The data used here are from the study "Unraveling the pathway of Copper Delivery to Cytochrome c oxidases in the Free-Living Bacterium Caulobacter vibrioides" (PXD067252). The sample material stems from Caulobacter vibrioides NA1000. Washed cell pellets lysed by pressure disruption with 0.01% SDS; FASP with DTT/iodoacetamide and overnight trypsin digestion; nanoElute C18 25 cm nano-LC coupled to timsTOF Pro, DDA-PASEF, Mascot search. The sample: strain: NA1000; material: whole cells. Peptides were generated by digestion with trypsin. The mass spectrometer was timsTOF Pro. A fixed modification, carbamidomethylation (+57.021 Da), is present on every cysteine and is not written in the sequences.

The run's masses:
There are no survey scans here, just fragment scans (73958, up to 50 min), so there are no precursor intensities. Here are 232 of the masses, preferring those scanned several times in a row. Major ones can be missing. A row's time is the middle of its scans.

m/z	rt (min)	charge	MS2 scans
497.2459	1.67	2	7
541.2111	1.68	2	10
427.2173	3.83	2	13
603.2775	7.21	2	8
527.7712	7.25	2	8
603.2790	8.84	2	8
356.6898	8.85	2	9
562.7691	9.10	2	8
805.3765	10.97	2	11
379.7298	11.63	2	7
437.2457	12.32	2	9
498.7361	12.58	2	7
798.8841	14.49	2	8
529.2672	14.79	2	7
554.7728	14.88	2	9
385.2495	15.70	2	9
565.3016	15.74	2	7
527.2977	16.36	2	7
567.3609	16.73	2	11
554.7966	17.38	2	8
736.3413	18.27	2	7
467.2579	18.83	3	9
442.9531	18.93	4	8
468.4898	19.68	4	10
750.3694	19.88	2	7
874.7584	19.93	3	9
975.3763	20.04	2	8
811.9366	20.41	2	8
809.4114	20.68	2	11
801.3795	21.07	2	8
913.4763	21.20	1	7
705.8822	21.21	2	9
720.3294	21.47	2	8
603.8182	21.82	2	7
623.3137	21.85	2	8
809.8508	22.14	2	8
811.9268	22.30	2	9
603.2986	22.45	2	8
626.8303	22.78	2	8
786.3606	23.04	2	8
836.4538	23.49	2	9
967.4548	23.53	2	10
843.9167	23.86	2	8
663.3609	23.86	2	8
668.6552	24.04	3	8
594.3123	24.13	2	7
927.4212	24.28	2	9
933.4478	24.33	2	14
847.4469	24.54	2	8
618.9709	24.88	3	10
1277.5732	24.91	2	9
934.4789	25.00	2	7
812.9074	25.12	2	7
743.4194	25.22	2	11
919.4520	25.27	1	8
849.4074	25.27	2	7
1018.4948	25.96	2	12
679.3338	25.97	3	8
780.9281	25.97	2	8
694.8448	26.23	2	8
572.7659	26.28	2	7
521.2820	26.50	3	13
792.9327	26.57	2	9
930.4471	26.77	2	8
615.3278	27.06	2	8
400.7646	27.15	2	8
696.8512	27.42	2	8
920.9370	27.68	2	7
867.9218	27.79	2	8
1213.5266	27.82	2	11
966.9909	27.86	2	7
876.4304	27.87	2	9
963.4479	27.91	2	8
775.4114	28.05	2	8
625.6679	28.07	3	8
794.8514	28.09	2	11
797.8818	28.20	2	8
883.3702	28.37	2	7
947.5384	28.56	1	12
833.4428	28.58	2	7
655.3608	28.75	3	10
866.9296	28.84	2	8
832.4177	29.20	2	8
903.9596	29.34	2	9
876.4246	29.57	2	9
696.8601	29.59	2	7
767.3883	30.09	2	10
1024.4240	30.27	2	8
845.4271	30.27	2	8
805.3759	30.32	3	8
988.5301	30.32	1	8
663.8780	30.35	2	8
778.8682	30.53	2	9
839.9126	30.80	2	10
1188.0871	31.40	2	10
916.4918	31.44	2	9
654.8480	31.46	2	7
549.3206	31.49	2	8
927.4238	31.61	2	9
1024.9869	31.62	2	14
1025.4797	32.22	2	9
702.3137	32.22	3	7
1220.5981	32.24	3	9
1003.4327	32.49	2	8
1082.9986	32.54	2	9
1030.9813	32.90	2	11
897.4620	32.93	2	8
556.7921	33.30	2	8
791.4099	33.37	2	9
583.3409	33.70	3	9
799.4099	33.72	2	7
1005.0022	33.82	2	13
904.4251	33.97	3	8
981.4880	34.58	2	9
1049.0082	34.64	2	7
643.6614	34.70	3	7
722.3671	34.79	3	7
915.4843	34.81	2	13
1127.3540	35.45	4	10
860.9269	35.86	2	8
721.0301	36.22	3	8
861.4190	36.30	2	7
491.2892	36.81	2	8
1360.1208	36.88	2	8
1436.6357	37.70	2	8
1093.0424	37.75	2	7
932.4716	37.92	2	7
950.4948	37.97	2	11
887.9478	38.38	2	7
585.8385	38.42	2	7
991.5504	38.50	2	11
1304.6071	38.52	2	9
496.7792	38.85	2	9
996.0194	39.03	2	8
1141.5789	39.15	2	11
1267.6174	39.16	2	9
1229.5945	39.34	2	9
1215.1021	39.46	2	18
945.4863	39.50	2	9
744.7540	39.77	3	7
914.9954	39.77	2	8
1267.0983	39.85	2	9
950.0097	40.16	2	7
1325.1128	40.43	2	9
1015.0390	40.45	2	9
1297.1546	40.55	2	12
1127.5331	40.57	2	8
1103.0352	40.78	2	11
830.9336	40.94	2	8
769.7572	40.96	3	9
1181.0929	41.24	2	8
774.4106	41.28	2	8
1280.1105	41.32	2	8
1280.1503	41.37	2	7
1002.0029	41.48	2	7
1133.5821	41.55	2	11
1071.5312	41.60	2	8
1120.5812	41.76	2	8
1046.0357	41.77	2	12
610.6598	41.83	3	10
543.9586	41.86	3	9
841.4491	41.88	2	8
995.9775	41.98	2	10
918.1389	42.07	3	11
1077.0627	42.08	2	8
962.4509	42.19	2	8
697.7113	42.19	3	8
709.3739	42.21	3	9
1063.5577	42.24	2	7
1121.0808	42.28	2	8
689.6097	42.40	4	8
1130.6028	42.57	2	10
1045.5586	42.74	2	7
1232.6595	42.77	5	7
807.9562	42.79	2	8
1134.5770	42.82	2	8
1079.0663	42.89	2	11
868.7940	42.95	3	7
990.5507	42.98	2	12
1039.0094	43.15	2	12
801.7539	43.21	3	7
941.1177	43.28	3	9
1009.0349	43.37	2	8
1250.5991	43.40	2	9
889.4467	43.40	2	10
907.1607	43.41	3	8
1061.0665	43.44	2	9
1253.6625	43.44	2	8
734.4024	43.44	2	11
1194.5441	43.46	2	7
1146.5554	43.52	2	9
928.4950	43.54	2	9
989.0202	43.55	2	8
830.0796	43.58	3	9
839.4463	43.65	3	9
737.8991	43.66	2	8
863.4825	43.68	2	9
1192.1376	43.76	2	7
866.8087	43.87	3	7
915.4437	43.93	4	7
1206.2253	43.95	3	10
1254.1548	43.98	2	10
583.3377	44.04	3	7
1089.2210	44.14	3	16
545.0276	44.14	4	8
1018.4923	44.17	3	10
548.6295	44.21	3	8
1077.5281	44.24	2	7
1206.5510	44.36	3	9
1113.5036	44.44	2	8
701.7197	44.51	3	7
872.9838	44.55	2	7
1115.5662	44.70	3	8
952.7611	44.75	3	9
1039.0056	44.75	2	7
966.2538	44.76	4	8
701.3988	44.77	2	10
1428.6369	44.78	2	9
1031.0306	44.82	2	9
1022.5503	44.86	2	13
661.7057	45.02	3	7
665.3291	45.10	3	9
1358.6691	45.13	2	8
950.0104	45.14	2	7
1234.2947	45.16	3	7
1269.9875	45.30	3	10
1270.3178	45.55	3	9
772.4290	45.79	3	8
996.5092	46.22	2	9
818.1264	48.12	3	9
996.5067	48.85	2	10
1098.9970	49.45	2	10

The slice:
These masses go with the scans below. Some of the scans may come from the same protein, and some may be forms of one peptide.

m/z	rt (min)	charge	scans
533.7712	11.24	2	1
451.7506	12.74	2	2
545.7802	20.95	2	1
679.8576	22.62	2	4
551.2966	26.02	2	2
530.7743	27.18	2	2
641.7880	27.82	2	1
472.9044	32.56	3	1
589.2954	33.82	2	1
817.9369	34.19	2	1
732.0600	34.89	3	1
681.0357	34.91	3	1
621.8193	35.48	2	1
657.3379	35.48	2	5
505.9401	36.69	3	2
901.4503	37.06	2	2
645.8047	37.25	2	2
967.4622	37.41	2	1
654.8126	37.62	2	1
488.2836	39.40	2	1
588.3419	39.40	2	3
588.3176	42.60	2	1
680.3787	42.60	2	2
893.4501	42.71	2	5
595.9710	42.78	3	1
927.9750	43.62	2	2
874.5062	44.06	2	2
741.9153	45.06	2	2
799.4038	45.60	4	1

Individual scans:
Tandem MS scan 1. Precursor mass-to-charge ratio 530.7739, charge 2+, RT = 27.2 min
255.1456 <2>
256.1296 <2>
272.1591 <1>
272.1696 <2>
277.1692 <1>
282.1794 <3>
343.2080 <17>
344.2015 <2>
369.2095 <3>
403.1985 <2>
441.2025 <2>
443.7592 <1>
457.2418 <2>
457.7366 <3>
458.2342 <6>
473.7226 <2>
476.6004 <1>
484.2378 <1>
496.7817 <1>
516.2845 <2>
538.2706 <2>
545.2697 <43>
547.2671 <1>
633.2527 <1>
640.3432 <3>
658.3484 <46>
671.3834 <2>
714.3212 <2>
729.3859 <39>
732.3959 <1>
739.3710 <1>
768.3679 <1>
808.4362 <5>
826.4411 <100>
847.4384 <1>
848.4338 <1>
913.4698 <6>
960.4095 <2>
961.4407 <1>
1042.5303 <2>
Ions assigned: 255.1456 -> y2-NH3; 256.1296 -> internal SPA; 272.1591 -> internal ALS; 272.1696 -> y2; 282.1794 -> internal PAL; 343.2080 -> y3; 369.2095 -> internal SPAL; 403.1985 -> b4; 441.2025 -> y4-NH3; 457.2418 -> y9++; 458.2342 -> y4; 484.2378 -> internal PALSD; 516.2845 -> b5; 545.2697 -> y5; 640.3432 -> y6-H2O; 658.3484 -> y6; 729.3859 -> y7; 808.4362 -> y8-H2O; 826.4411 -> y8; 913.4698 -> y9
Top candidate: FSPALSDAPR [very strong]
Source protein: Protein FlbA (flbA, P21296)

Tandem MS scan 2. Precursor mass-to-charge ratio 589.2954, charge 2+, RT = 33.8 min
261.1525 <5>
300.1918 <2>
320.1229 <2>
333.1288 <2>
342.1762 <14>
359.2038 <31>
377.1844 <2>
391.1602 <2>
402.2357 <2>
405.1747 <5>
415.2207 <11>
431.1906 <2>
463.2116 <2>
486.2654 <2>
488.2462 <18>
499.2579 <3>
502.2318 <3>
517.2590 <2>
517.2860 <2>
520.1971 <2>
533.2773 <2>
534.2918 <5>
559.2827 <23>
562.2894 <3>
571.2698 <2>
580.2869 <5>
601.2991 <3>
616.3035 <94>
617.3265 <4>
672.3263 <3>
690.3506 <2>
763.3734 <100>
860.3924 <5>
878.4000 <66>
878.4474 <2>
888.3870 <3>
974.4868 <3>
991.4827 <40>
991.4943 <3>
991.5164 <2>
Ions assigned: 300.1918 -> b3; 320.1229 -> internal DFG; 342.1762 -> y3-NH3; 359.2038 -> y3; 391.1602 -> internal DFGA; 405.1747 -> internal FGAE; 415.2207 -> b4; 431.1906 -> y8-NH3++; 488.2462 -> y4; 534.2918 -> a5; 559.2827 -> y5; 562.2894 -> b5; 580.2869 -> p-H2O++; 601.2991 -> b6-H2O; 616.3035 -> y6; 690.3506 -> b7; 763.3734 -> y7; 860.3924 -> y8-H2O; 878.4000 -> y8; 991.4827 -> y9
Top candidate: SVLDFGAEPSR [very strong]
Source protein: Acetylglutamate kinase (CCNA_03597, A0A0H3CCM0)

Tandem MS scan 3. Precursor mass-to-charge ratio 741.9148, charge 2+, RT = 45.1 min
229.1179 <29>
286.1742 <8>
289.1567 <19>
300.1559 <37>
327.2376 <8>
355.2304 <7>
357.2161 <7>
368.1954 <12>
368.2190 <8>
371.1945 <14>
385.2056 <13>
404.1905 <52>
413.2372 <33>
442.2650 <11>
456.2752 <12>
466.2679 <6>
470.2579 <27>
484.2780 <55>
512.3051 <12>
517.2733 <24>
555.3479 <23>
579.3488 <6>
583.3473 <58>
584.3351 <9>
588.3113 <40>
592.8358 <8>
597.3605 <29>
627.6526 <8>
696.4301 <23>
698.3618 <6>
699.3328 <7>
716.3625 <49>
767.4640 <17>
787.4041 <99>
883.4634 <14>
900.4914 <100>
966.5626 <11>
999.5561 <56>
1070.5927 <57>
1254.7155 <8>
Ions assigned: 229.1179 -> b2; 289.1567 -> y3; 300.1559 -> b3; 385.2056 -> internal EALA; 404.1905 -> y4; 413.2372 -> b4; 466.2679 -> b5-H2O; 484.2780 -> b5; 517.2733 -> y5; 555.3479 -> a6; 583.3473 -> b6; 588.3113 -> y6; 696.4301 -> b7; 699.3328 -> y7-NH3; 716.3625 -> y7; 767.4640 -> b8; 787.4041 -> y8; 883.4634 -> y9-NH3; 900.4914 -> y9; 966.5626 -> b10; 999.5561 -> y10; 1070.5927 -> y11; 1254.7155 -> y13
Top candidate: VEALAVLAQALN[Deamidated]GGR [very strong]
Source protein: 5-methyltetrahydropteroyltriglutamate--homocysteine methyltransferase (metE, Q9AAW1)

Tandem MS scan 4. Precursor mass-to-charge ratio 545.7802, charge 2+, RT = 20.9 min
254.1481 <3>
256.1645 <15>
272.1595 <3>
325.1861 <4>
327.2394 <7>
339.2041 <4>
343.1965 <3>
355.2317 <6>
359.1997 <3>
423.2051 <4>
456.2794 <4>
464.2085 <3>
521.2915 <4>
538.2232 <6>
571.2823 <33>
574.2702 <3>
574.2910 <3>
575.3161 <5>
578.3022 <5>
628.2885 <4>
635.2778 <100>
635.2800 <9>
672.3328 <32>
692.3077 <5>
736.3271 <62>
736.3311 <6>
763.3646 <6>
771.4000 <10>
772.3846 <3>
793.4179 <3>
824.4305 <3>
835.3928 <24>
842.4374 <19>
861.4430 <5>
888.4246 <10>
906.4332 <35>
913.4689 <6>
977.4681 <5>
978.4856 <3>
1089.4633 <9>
Ions assigned: 254.1481 -> internal AVT-H2O; 256.1645 -> b3; 272.1595 -> internal AVT; 327.2394 -> a4; 343.1965 -> internal AAVT; 355.2317 -> b4; 359.1997 -> y3-CH4SO; 423.2051 -> y3; 456.2794 -> b5; 538.2232 -> y4; 571.2823 -> y5-CH4SO; 635.2800 -> y5; 672.3328 -> y6-CH4SO; 736.3311 -> y6; 771.4000 -> y7-CH4SO; 835.3928 -> y7; 842.4374 -> y8-CH4SO; 888.4246 -> y8-H2O; 906.4332 -> y8; 913.4689 -> y9-CH4SO; 977.4681 -> y9
Top candidate: LAAVTPDM[Oxidation]TR [very strong]
Source protein: 5-methyltetrahydropteroyltriglutamate--homocysteine methyltransferase (metE, Q9AAW1)

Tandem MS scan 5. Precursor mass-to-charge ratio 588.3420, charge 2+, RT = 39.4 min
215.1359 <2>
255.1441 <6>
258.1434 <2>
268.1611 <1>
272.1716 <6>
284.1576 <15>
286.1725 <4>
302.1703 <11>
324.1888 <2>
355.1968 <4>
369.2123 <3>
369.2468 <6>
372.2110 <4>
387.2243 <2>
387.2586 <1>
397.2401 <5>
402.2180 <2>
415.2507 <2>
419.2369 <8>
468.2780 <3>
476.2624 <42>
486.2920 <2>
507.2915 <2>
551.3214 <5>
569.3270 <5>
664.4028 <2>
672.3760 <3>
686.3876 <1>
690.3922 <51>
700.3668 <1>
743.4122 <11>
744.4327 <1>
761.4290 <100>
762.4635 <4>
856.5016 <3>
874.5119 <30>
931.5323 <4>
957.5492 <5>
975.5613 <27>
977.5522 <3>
Ions assigned: 255.1441 -> y2-NH3; 272.1716 -> y2; 284.1576 -> b3-H2O; 302.1703 -> b3; 372.2110 -> y7-H2O++; 387.2243 -> internal TIAT; 387.2586 -> a4; 397.2401 -> b4-H2O; 415.2507 -> b4; 419.2369 -> y3; 468.2780 -> b5-H2O; 476.2624 -> y4; 486.2920 -> b5; 569.3270 -> b6-H2O; 672.3760 -> y6-H2O; 690.3922 -> y6; 743.4122 -> y7-H2O; 761.4290 -> y7; 856.5016 -> y8-H2O; 874.5119 -> y8; 957.5492 -> y9-H2O; 975.5613 -> y9
Top candidate: TVTIATLGFPR [very strong]
Source protein: 5-methyltetrahydropteroyltriglutamate--homocysteine methyltransferase (metE, Q9AAW1)

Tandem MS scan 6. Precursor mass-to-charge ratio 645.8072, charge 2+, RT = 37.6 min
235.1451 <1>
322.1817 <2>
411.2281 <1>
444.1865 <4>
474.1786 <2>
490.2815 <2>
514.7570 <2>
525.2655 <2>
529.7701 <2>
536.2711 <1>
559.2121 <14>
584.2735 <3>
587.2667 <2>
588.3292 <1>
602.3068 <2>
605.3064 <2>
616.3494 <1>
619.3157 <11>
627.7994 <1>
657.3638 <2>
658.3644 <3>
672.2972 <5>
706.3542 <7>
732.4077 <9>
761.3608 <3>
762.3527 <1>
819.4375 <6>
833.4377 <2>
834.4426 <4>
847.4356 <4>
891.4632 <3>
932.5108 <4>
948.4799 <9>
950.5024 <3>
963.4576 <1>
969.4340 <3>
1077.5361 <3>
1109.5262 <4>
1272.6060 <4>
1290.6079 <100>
Ions assigned: nothing assigned
Top candidate: no reliable match

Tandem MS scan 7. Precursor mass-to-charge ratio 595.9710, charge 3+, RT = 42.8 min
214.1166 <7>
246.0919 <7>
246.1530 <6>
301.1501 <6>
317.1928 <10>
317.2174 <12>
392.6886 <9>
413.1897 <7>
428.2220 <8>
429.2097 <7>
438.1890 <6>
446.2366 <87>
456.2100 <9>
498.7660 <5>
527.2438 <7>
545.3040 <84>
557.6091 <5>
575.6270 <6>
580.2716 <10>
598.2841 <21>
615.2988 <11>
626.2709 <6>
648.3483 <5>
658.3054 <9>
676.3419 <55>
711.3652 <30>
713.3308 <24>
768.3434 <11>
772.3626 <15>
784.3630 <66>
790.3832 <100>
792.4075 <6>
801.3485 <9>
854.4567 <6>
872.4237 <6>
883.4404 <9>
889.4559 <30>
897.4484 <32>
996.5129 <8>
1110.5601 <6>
Ions assigned: 214.1166 -> internal VN; 246.0919 -> internal NM; 246.1530 -> y2; 301.1501 -> internal TQA; 317.1928 -> y3; 428.2220 -> y4-H2O; 429.2097 -> y4-NH3; 446.2366 -> y4; 456.2100 -> internal PETQ; 527.2438 -> internal PETQA; 545.3040 -> y5; 598.2841 -> internal PETQAA; 676.3419 -> y6; 713.3308 -> b6; 784.3630 -> b7; 790.3832 -> y7; 872.4237 -> y8-NH3; 889.4559 -> y8; 897.4484 -> b8; 996.5129 -> b9; 1110.5601 -> b10
Top candidate: WPETQAAIVNMVEAAR [very strong]
Source protein: 5-methyltetrahydropteroyltriglutamate--homocysteine methyltransferase (metE, Q9AAW1)

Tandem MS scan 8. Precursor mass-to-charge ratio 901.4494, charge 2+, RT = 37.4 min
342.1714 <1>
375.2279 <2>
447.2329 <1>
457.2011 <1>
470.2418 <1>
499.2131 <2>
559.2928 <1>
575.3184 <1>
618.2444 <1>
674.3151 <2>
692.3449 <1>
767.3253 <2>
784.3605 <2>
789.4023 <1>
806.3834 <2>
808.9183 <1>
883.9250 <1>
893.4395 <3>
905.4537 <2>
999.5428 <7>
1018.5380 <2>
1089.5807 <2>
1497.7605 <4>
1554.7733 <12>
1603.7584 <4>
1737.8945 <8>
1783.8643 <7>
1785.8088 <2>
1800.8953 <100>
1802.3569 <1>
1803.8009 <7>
Against scan 7, the neutral mass is about 15.99 Da heavier. The peaks in common include that scan's b7. Shifted by that mass: scan 7's y6 to 692.3449, y7 to 806.3834, y8 to 905.4537.
Ions assigned: 692.3449 -> y6; 767.3253 -> b7-NH3; 784.3605 -> b7; 806.3834 -> y7; 905.4537 -> y8; 1018.5380 -> y9; 1089.5807 -> y10
Top candidate: WPETQAAIVNM[Oxidation]VEAAR [strong]
Source protein: 5-methyltetrahydropteroyltriglutamate--homocysteine methyltransferase (metE, Q9AAW1)
Probably co-isolated: VFGPSADQPLDVEAVTR, charge 2, m/z 900.95; its peaks: 559.2928 -> b6; 575.3184 -> y5; 674.3151 -> b7; 1497.7605 -> y14; 1554.7733 -> y15

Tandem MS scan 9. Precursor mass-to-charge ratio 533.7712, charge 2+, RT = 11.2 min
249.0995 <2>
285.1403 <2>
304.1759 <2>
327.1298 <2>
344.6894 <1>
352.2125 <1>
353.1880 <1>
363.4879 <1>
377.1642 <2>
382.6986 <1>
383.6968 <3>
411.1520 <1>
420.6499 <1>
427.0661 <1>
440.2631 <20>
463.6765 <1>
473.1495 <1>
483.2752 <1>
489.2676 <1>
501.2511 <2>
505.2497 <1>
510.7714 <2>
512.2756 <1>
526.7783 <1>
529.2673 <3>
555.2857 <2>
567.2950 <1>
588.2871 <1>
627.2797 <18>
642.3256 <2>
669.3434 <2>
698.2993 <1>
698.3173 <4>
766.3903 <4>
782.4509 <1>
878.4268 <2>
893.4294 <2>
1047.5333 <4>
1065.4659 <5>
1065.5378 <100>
Ions assigned: 327.1298 -> internal PND; 383.6968 -> y7++; 440.2631 -> y4; 555.2857 -> y5; 627.2797 -> b6; 669.3434 -> y6; 698.3173 -> b7; 766.3903 -> y7
Top candidate: GSRPNDAPPR [very strong]
Source protein: Pilus assembly ATPase CpaE (cpaE, A0A0H3CAK9)

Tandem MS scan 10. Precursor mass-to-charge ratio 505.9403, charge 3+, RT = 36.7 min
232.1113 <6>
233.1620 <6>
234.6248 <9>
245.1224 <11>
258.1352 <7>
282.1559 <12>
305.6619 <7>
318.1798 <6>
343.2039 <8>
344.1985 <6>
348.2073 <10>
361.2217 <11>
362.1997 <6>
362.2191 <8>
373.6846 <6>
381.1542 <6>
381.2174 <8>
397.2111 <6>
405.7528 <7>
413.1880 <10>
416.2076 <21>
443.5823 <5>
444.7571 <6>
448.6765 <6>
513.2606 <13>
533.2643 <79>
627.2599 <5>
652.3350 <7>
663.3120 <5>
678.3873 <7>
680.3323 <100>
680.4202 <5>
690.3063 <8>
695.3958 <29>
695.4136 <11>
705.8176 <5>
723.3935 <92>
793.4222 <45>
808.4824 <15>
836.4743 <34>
Ions assigned: 232.1113 -> a2; 245.1224 -> y2-NH3; 258.1352 -> y5-H2O++; 305.6619 -> b5++; 318.1798 -> internal LFG; 343.2039 -> y3-H2O; 344.1985 -> y3-NH3; 361.2217 -> y3; 362.1997 -> b6++; 397.2111 -> y7++; 416.2076 -> b3; 444.7571 -> y8-H2O++; 513.2606 -> b4; 533.2643 -> y5; 663.3120 -> y6-NH3; 678.3873 -> y12++; 680.3323 -> y6; 695.3958 -> a6; 723.3935 -> b6; 793.4222 -> y7; 808.4824 -> a7; 836.4743 -> b7
Top candidate: CVRPPILFGDVSR [very strong]
Source protein: 5-methyltetrahydropteroyltriglutamate--homocysteine methyltransferase (metE, Q9AAW1)

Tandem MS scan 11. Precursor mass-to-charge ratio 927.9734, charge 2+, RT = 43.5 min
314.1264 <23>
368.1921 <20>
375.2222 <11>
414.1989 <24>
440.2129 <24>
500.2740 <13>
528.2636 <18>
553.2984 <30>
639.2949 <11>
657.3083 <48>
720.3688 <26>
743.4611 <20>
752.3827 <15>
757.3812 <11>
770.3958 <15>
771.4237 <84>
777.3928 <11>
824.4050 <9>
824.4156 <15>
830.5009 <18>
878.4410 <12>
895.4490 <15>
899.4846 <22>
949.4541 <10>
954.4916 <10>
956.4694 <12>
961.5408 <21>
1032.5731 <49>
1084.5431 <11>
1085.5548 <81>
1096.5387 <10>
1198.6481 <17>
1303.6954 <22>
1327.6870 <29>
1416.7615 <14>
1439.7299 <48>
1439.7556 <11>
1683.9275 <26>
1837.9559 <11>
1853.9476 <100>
Ions assigned: 375.2222 -> y3; 500.2740 -> a5; 528.2636 -> b5; 639.2949 -> b6-H2O; 657.3083 -> b6; 752.3827 -> b7-H2O; 770.3958 -> b7; 771.4237 -> y7; 899.4846 -> y8; 956.4694 -> b8; 1084.5431 -> b9; 1085.5548 -> y9; 1198.6481 -> y10; 1327.6870 -> y11
Top candidate: EELGVEIWQPEGIDLK [strong]
Source protein: Protein FlbA (flbA, P21296)
Probably co-isolated: GDPVAIDGVAMSPATLLTK, charge 2, m/z 928.49; its peaks: 440.2129 -> b5; 553.2984 -> b6; 743.4611 -> y7; 824.4156 -> b9; 830.5009 -> y8; 895.4490 -> b10; 961.5408 -> y9; 1032.5731 -> y10; 1303.6954 -> y13; 1683.9275 -> y17

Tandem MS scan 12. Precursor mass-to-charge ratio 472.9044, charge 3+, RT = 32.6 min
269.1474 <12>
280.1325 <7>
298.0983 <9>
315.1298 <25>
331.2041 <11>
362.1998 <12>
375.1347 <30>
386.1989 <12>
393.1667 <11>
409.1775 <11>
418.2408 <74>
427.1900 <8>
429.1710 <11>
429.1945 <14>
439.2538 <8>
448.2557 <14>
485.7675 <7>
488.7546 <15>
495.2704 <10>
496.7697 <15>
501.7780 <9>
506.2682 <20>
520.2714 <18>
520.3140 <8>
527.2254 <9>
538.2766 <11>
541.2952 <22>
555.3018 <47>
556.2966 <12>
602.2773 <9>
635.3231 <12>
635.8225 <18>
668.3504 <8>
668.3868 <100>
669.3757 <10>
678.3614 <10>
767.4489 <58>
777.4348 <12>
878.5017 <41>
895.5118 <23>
Ions assigned: nothing assigned
Top candidate: no reliable match

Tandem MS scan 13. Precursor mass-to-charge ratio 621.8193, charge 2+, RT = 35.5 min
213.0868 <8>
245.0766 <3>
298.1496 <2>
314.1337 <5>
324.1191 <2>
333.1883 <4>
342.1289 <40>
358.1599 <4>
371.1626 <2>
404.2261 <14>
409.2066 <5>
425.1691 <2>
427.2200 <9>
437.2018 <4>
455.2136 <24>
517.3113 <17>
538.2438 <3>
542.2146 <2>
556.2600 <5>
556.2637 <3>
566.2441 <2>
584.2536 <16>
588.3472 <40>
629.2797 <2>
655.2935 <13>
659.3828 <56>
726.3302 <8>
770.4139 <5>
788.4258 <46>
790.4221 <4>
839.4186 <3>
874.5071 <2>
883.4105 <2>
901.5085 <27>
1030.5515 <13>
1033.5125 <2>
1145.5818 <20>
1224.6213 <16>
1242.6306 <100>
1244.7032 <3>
Ions assigned: 213.0868 -> b2; 245.0766 -> internal DE; 314.1337 -> a3; 324.1191 -> b3-H2O; 333.1883 -> y3; 342.1289 -> b3; 358.1599 -> internal DEL; 404.2261 -> y4; 427.2200 -> a4; 437.2018 -> b4-H2O; 455.2136 -> b4; 517.3113 -> y5; 556.2600 -> a5; 566.2441 -> b5-H2O; 584.2536 -> b5; 588.3472 -> y6; 655.2935 -> b6; 659.3828 -> y7; 726.3302 -> b7; 770.4139 -> y8-H2O; 788.4258 -> y8; 839.4186 -> b8; 901.5085 -> y9; 1030.5515 -> y10; 1145.5818 -> y11; 1242.6306 -> p
Top candidate: PDELEAALAASR [very strong]
Source protein: 5-methyltetrahydropteroyltriglutamate--homocysteine methyltransferase (metE, Q9AAW1)

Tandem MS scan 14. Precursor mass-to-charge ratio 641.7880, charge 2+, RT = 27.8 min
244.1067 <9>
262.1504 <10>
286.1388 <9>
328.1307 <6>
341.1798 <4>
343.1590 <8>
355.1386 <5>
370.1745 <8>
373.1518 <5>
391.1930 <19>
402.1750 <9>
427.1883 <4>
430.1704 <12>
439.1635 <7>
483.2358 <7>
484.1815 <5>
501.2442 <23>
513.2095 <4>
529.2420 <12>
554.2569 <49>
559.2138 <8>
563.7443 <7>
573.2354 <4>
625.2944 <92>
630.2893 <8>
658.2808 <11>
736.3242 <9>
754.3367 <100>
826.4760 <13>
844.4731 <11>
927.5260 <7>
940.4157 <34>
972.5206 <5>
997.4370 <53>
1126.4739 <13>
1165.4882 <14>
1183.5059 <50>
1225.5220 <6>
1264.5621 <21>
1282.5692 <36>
Ions assigned: 244.1067 -> internal GW; 262.1504 -> y2; 286.1388 -> b3; 343.1590 -> b4; 355.1386 -> internal EGW-H2O; 373.1518 -> internal EGW; 391.1930 -> y3; 430.1704 -> internal GEGW; 501.2442 -> a5; 529.2420 -> b5; 554.2569 -> y4; 563.7443 -> y9++; 625.2944 -> y5; 630.2893 -> a6; 658.2808 -> b6; 736.3242 -> y6-H2O; 754.3367 -> y6; 940.4157 -> y7; 997.4370 -> y8; 1126.4739 -> y9; 1165.4882 -> y10-H2O; 1183.5059 -> y10; 1282.5692 -> p
Top candidate: VGEGWEAYESR [very strong]
Source protein: Protein FlbA (flbA, P21296)

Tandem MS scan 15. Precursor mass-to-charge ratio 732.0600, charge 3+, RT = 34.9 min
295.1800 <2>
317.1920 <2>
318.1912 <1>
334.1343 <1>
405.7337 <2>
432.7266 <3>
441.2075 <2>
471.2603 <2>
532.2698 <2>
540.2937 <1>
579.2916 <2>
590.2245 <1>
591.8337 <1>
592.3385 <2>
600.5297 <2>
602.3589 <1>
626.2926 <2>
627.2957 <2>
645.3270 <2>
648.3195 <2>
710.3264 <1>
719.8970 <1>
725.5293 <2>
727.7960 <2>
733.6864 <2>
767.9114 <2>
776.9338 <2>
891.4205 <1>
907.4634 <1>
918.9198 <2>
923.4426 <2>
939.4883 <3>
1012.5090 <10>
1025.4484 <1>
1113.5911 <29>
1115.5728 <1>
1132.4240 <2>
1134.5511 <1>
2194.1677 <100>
Ions assigned: 317.1920 -> y3; 471.2603 -> b8++; 591.8337 -> b10++; 592.3385 -> b10++ isotope; 626.2926 -> y7-NH3; 719.8970 -> b13++; 767.9114 -> b14-NH3++; 939.4883 -> b18++; 1012.5090 -> y11; 2194.1677 -> p
Top candidate: RRLEEGLSQLAGQIPGGDAAR [weak]
Source protein: Polyhydroxyalkanoic acid system protein (CCNA_03213, A0A0H3CCJ7), if the peptide is right

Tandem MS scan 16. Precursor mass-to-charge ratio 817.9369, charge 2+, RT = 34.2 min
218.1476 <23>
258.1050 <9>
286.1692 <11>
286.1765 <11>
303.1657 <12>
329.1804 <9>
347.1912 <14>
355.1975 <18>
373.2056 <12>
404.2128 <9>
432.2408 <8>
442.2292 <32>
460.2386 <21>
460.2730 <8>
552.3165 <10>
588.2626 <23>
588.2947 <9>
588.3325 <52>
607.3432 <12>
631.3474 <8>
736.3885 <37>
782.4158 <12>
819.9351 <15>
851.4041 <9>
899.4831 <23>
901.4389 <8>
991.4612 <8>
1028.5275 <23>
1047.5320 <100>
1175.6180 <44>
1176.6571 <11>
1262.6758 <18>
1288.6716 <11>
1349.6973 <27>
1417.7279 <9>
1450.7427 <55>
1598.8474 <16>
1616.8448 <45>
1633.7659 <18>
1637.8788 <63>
Ions assigned: 218.1476 -> y2; 286.1765 -> b3; 303.1657 -> internal SSK; 329.1804 -> y3-H2O; 347.1912 -> y3; 355.1975 -> b4-H2O; 373.2056 -> b4; 404.2128 -> internal TSSK; 432.2408 -> a5; 442.2292 -> b5-H2O; 460.2386 -> b5; 460.2730 -> y4; 588.2626 -> internal PVDEF; 588.2947 -> b11++; 588.3325 -> b6; 607.3432 -> y5; 736.3885 -> y6; 782.4158 -> y14++; 851.4041 -> y7; 899.4831 -> b9; 1028.5275 -> b10; 1047.5320 -> y9; 1175.6180 -> y10; 1262.6758 -> y11; 1288.6716 -> b12; 1349.6973 -> y12; 1417.7279 -> b13; 1450.7427 -> y13
Top candidate: ALTSSKPVDEFLEAK [very strong]
Source protein: 5-methyltetrahydropteroyltriglutamate--homocysteine methyltransferase (metE, Q9AAW1)

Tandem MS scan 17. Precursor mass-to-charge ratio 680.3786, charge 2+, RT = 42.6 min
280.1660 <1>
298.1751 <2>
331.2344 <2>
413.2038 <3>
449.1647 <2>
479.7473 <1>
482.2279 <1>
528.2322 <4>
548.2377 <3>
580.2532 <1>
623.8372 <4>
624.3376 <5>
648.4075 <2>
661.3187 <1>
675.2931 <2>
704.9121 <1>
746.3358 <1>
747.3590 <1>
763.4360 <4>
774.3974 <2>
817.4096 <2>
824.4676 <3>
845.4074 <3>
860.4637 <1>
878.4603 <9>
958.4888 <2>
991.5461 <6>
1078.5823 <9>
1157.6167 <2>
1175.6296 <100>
Ions assigned: 280.1660 -> internal PSL-H2O; 298.1751 -> internal PSL; 331.2344 -> y3; 413.2038 -> internal PSLD; 449.1647 -> internal DDFA; 528.2322 -> internal PSLDD; 623.8372 -> y12++; 624.3376 -> y12++ isotope; 648.4075 -> y6; 763.4360 -> y7; 878.4603 -> y8; 991.5461 -> y9; 1078.5823 -> y10; 1157.6167 -> y11-H2O; 1175.6296 -> y11
Top candidate: LAPSLDDFAVLAK [very strong]
Source protein: Acetylglutamate kinase (CCNA_03597, A0A0H3CCM0)

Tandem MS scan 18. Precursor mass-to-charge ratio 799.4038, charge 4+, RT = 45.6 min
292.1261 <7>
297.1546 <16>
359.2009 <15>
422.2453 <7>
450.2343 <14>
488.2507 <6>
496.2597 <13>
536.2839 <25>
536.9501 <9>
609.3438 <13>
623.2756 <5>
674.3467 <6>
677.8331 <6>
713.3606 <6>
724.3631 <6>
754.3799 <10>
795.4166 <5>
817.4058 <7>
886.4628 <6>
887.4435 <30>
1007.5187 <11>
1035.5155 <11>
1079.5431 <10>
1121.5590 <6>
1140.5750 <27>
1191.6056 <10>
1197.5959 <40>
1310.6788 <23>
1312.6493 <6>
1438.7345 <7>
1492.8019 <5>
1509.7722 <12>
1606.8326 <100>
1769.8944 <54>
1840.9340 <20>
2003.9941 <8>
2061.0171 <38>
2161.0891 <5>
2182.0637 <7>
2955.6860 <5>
Ions assigned: 292.1261 -> internal GYA; 297.1546 -> internal PAQ; 359.2009 -> y3; 496.2597 -> y4; 536.2839 -> y15+++; 609.3438 -> y5; 677.8331 -> b12++; 713.3606 -> b13++; 724.3631 -> y6; 795.4166 -> y15-NH3++; 817.4058 -> b7; 887.4435 -> y7; 1007.5187 -> a9; 1035.5155 -> b9; 1140.5750 -> y10; 1191.6056 -> b11; 1197.5959 -> y11; 1310.6788 -> y12; 1438.7345 -> y13; 1509.7722 -> y14; 1606.8326 -> y15; 1769.8944 -> y16; 1840.9340 -> y17; 2003.9941 -> y18; 2061.0171 -> y19
Top candidate: SKMELLDAFVGYAYPAQIGPGVYDIHSPR [very strong]
Source protein: 5-methyltetrahydropteroyltriglutamate--homocysteine methyltransferase (metE, Q9AAW1)

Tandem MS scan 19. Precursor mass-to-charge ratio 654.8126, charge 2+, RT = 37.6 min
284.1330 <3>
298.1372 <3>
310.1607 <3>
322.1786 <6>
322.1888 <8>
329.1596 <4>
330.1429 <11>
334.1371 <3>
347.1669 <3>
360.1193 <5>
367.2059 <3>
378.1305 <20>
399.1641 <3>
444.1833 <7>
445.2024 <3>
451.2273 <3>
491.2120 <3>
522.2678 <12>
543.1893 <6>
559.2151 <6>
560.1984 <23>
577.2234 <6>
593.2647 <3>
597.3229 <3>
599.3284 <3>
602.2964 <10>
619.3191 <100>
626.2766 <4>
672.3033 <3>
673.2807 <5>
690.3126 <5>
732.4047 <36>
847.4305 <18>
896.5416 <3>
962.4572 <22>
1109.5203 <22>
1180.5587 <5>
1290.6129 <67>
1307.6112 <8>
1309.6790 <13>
Ions assigned: 298.1372 -> internal PAE; 310.1607 -> y5++; 322.1888 -> y2; 329.1596 -> b3-H2O; 330.1429 -> b3-NH3; 334.1371 -> internal AFD; 347.1669 -> b3; 378.1305 -> internal FDD; 444.1833 -> b4-H2O; 451.2273 -> y3; 491.2120 -> internal FDDL; 522.2678 -> y4; 559.2151 -> b5-H2O; 560.1984 -> b5-NH3; 577.2234 -> b5; 602.2964 -> y5-NH3; 619.3191 -> y5; 672.3033 -> b6-H2O; 673.2807 -> b6-NH3; 690.3126 -> b6; 732.4047 -> y6; 847.4305 -> y7; 962.4572 -> y8; 1109.5203 -> y9; 1180.5587 -> y10
Top candidate: QAFDDLPAEFR [very strong]
Source protein: Acetylglutamate kinase (CCNA_03597, A0A0H3CCM0)

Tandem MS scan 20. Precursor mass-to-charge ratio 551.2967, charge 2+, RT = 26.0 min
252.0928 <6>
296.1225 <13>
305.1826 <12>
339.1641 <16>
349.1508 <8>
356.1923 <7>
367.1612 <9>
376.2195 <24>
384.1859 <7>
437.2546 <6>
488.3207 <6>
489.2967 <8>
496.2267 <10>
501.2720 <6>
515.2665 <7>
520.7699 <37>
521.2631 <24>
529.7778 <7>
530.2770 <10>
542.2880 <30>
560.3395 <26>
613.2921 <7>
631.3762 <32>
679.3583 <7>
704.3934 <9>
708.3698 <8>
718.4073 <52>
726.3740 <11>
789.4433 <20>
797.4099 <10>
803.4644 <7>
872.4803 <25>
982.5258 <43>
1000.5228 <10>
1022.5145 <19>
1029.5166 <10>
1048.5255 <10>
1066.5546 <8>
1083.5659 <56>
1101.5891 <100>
Ions assigned: nothing assigned
Top candidate: no confident match

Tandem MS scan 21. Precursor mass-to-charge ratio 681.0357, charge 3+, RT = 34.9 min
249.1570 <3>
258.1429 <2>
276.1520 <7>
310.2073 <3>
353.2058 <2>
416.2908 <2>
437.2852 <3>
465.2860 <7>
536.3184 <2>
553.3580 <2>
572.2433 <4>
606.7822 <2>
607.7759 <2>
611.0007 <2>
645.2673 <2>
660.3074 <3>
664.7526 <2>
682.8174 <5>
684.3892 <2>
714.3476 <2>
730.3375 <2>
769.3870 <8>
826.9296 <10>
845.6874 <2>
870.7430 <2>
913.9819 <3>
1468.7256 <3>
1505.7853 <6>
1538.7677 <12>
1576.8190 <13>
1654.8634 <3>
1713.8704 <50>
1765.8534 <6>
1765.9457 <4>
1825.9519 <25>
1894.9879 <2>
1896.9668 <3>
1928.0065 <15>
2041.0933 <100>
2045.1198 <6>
Ions assigned: 258.1429 -> y2-H2O; 276.1520 -> y2; 310.2073 -> b3-H2O; 437.2852 -> a4; 465.2860 -> b4; 536.3184 -> b5; 826.9296 -> b15++; 913.9819 -> y16++; 1468.7256 -> b13; 1505.7853 -> y13; 1576.8190 -> y14; 1713.8704 -> y15; 1765.9457 -> b16; 1894.9879 -> b17; 1928.0065 -> y17; 2041.0933 -> p
Top candidate: ITIHAFCARPETAALIEK [very strong]
Source protein: Pilus assembly ATPase CpaE (cpaE, A0A0H3CAK9)

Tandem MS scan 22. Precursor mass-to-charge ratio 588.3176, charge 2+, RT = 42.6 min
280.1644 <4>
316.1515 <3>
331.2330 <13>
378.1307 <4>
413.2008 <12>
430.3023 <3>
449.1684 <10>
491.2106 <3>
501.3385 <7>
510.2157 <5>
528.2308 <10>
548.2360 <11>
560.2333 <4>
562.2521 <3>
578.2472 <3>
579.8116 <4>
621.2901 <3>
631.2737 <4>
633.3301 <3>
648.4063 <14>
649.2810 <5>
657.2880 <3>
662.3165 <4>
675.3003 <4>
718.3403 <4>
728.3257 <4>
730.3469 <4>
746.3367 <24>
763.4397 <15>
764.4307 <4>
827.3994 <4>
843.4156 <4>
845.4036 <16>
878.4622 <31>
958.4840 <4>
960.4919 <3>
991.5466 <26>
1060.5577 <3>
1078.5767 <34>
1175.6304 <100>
Relative to scan 17, the neutral mass is about 184.12 Da lighter. The peaks in common include scan 17's y3, y6, y7, y8, y9 and y10.
Ions assigned: 280.1644 -> b3-H2O; 316.1515 -> internal SLD; 331.2330 -> y3; 378.1307 -> internal DDF; 413.2008 -> b4; 430.3023 -> y4; 449.1684 -> internal DDFA; 491.2106 -> internal LDDF; 501.3385 -> y5; 510.2157 -> b5-H2O; 528.2308 -> b5; 579.8116 -> p-NH3++; 648.4063 -> y6; 657.2880 -> b6-H2O; 675.3003 -> b6; 718.3403 -> a7; 728.3257 -> b7-H2O; 746.3367 -> b7; 763.4397 -> y7; 827.3994 -> b8-H2O; 845.4036 -> b8; 878.4622 -> y8; 958.4840 -> b9; 991.5466 -> y9; 1060.5577 -> y10-H2O; 1078.5767 -> y10; 1175.6304 -> p
Top candidate: PSLDDFAVLAK [very strong]
Source protein: Acetylglutamate kinase (CCNA_03597, A0A0H3CCM0)

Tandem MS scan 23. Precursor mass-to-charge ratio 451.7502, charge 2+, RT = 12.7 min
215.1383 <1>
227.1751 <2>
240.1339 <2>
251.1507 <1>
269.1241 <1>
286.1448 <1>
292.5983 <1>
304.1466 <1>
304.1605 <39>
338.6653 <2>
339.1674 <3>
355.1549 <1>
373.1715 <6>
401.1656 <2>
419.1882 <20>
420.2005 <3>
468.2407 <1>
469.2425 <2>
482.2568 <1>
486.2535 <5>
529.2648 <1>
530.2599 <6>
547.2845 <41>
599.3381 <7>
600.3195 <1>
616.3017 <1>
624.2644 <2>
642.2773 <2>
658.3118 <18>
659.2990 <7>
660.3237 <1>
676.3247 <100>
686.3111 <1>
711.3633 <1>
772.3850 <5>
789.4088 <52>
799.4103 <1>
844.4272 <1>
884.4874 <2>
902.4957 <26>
Ions assigned: 227.1751 -> b2; 304.1605 -> y2; 338.6653 -> y5++; 373.1715 -> internal EKD; 419.1882 -> y3; 486.2535 -> internal LEKD; 530.2599 -> y4-NH3; 547.2845 -> y4; 599.3381 -> b5; 658.3118 -> y5-H2O; 659.2990 -> y5-NH3; 676.3247 -> y5; 772.3850 -> y6-NH3; 789.4088 -> y6; 902.4957 -> p
Top candidate: LLEKDER [very strong]
Source protein: Protein FlbA (flbA, P21296)

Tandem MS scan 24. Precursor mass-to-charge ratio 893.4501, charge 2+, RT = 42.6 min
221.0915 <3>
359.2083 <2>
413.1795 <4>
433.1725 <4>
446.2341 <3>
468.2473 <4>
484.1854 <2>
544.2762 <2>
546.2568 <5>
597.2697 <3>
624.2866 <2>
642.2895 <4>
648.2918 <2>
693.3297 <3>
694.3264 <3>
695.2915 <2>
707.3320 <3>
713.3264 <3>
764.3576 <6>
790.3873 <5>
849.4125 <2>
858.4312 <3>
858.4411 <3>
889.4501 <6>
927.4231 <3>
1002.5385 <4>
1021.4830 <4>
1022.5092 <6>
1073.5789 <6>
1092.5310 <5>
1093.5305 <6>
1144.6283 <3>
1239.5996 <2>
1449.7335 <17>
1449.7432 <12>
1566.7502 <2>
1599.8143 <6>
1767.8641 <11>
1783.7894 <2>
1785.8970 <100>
The same neutral mass as scan 7, at another charge and at about the same time. Recurring here: scan 7's b6, y4, y7 and y8.
Ions assigned: 413.1795 -> b3; 446.2341 -> y4; 624.2866 -> b5-H2O; 642.2895 -> b5; 713.3264 -> b6; 790.3873 -> y7; 889.4501 -> y8; 1002.5385 -> y9; 1073.5789 -> y10; 1092.5310 -> b10-H2O; 1093.5305 -> b10-NH3; 1144.6283 -> y11; 1599.8143 -> y15; 1785.8970 -> p
Top candidate: WPETQAAIVNMVEAAR [very strong]
Source protein: 5-methyltetrahydropteroyltriglutamate--homocysteine methyltransferase (metE, Q9AAW1)

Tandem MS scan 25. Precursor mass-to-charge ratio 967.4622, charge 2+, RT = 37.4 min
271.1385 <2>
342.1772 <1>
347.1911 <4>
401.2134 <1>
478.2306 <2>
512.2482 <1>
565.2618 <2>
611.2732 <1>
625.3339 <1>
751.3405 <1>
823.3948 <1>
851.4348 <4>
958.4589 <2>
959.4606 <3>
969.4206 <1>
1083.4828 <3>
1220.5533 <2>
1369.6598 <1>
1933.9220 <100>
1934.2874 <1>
Ions assigned: 271.1385 -> b4; 342.1772 -> b5; 347.1911 -> y3; 478.2306 -> y4; 512.2482 -> b7-H2O; 565.2618 -> y5; 625.3339 -> b8-H2O; 751.3405 -> y6; 823.3948 -> y15-H2O++; 851.4348 -> b10; 958.4589 -> p-H2O++; 1083.4828 -> y9; 1220.5533 -> y10; 1369.6598 -> b14; 1933.9220 -> p
Top candidate: GGVGASTLAHNFAWSMAEK [strong]
Source protein: Pilus assembly ATPase CpaE (cpaE, A0A0H3CAK9)

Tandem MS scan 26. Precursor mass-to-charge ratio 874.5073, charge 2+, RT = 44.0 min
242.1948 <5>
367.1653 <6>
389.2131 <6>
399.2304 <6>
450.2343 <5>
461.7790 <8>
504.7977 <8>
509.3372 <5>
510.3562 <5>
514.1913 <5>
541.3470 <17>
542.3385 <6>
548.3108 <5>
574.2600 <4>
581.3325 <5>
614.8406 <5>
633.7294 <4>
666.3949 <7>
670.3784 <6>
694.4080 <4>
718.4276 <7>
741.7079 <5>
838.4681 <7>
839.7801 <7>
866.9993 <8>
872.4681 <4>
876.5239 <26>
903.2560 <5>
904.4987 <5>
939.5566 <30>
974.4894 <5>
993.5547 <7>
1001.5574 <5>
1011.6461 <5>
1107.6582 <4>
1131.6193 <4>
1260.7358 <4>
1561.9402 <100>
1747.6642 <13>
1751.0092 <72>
Ions assigned: 399.2304 -> internal RLE; 450.2343 -> b5-H2O; 461.7790 -> y8-NH3++; 541.3470 -> y5; 581.3325 -> b6; 666.3949 -> internal PALLDR; 670.3784 -> y6; 694.4080 -> b7; 939.5566 -> y8; 1561.9402 -> y14
Top candidate: ADLPALLDRLEPVVAR [strong]
Source protein: 5-methyltetrahydropteroyltriglutamate--homocysteine methyltransferase (metE, Q9AAW1)

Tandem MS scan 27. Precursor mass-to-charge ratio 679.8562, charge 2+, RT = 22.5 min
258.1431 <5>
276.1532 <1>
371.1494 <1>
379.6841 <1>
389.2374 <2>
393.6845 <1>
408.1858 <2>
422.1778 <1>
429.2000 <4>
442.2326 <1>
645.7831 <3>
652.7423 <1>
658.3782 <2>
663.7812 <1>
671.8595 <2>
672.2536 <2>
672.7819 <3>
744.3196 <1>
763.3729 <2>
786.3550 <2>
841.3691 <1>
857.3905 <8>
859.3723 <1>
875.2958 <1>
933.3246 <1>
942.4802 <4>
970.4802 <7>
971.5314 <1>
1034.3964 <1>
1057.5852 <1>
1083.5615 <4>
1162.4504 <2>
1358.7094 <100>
Compared with scan 21, the neutral mass is about 682.39 Da lighter. The peaks in common include that scan's y2. Moved by the same mass: that scan's b13 to 786.3550 (b7 here), b16 to 1083.5615 (b10 here).
Ions assigned: 258.1431 -> y2-H2O; 276.1532 -> y2; 371.1494 -> b3-NH3; 389.2374 -> y3; 393.6845 -> b7++; 429.2000 -> b8++; 786.3550 -> b7; 857.3905 -> b8; 942.4802 -> a9; 970.4802 -> b9; 971.5314 -> y9; 1083.5615 -> b10; 1358.7094 -> p
Top candidate: CARPETAALIEK [strong]
Source protein: Pilus assembly ATPase CpaE (cpaE, A0A0H3CAK9)

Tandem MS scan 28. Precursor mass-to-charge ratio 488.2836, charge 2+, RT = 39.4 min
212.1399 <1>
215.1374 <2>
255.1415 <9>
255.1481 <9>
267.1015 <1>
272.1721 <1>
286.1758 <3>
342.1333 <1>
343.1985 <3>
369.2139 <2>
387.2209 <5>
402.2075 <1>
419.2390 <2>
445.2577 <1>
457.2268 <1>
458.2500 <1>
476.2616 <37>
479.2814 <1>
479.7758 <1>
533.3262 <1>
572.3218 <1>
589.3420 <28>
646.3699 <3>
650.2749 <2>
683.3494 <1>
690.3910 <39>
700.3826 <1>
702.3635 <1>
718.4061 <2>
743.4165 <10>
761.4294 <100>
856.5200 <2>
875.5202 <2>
Relative to scan 5, this peptide measures about 200.12 Da lighter. The peaks in common include scan 5's y2, y3, y4, y6 and y7. Shifted by that mass: scan 5's b4 to 215.1374 (b2 here), b5 to 286.1758 (b3 here).
Ions assigned: 215.1374 -> b2; 255.1481 -> y2-NH3; 272.1721 -> y2; 286.1758 -> b3; 343.1985 -> internal ATLG; 369.2139 -> b4-H2O; 387.2209 -> b4; 402.2075 -> y3-NH3; 419.2390 -> y3; 458.2500 -> y4-H2O; 476.2616 -> y4; 479.2814 -> p-H2O++; 479.7758 -> p-NH3++; 572.3218 -> y5-NH3; 589.3420 -> y5; 690.3910 -> y6; 743.4165 -> y7-H2O; 761.4294 -> y7
Top candidate: TIATLGFPR [very strong]
Source protein: 5-methyltetrahydropteroyltriglutamate--homocysteine methyltransferase (metE, Q9AAW1)

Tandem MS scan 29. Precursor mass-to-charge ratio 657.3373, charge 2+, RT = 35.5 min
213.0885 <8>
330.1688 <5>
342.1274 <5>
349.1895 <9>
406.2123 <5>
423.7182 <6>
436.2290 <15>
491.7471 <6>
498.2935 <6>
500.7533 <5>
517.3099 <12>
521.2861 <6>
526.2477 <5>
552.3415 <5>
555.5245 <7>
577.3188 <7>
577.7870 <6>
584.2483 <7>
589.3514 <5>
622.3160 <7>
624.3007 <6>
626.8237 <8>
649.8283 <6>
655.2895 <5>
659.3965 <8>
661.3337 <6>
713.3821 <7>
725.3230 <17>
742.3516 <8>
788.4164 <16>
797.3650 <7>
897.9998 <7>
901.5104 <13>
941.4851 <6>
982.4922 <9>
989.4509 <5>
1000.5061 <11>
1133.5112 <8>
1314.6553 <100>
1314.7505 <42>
Against scan 13, this peptide measures about 71.04 Da heavier. Recurring here: scan 13's y5, y7, y8 and y9. Shifted by that mass: scan 13's b4 to 526.2477 (b5 here), b5 to 655.2895 (b6 here), b7 to 797.3650 (b8 here).
Ions assigned: 517.3099 -> y5; 526.2477 -> b5; 655.2895 -> b6; 659.3965 -> y7; 788.4164 -> y8; 797.3650 -> b8; 901.5104 -> y9
Top candidate: APDELEAALAASR [strong]
Source protein: 5-methyltetrahydropteroyltriglutamate--homocysteine methyltransferase (metE, Q9AAW1)

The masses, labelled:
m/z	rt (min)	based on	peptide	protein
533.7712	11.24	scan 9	GSRPNDAPPR	cpaE
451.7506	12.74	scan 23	LLEKDER	flbA
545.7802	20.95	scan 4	LAAVTPDM[Oxidation]TR	metE
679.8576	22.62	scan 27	CARPETAALIEK	cpaE
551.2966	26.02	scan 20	unknown	-
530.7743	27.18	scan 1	FSPALSDAPR	flbA
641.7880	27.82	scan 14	VGEGWEAYESR	flbA
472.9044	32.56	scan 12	unknown	-
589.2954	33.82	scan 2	SVLDFGAEPSR	Acetylglutamate kinase (A0A0H3CCM0)
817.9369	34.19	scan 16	ALTSSKPVDEFLEAK	metE
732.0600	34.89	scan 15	RRLEEGLSQLAGQIPGGDAAR (uncertain)	Polyhydroxyalkanoic acid system protein (A0A0H3CCJ7), if the peptide is right
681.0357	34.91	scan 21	ITIHAFCARPETAALIEK	cpaE
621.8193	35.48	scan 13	PDELEAALAASR	metE
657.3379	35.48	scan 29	APDELEAALAASR	metE
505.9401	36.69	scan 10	CVRPPILFGDVSR	metE
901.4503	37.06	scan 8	WPETQAAIVNM[Oxidation]VEAAR	metE
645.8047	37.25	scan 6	unknown	-
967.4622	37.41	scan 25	GGVGASTLAHNFAWSMAEK	cpaE
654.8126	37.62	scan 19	QAFDDLPAEFR	Acetylglutamate kinase (A0A0H3CCM0)
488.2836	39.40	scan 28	TIATLGFPR	metE
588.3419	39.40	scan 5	TVTIATLGFPR	metE
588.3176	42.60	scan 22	PSLDDFAVLAK	Acetylglutamate kinase (A0A0H3CCM0)
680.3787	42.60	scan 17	LAPSLDDFAVLAK	Acetylglutamate kinase (A0A0H3CCM0)
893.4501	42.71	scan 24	WPETQAAIVNMVEAAR	metE
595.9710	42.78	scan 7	WPETQAAIVNMVEAAR	metE
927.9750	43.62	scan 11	EELGVEIWQPEGIDLK	flbA
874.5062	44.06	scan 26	ADLPALLDRLEPVVAR	metE
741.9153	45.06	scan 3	VEALAVLAQALN[Deamidated]GGR	metE
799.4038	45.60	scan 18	SKMELLDAFVGYAYPAQIGPGVYDIHSPR	metE

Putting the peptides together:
- Scans 1, 11, 14 and 23: 4 peptides of Protein FlbA (flbA, P21296). These scans cover residues 83-89, 280-300 and 496-511 of its 596 residues.
- Scans 2, 17, 19 and 22: 4 peptides of Acetylglutamate kinase (CCNA_03597, A0A0H3CCM0). These scans cover residues 7-30 and 73-83 of its 133 residues.
- Scans 3, 4, 5, 7, 8, 10, 13, 16, 18, 24, 26, 28 and 29: 11 peptides of 5-methyltetrahydropteroyltriglutamate--homocysteine methyltransferase (metE, Q9AAW1). These scans cover residues 2-12, 152-166, 287-299, 317-332, 374-388, 420-429, 540-552, 693-721 and 757-772 of its 777 residues.
- Scans 9, 21, 25 and 27: 4 peptides of Pilus assembly ATPase CpaE (cpaE, A0A0H3CAK9). These scans cover residues 127-144, 267-285 and 419-428 of its 517 residues.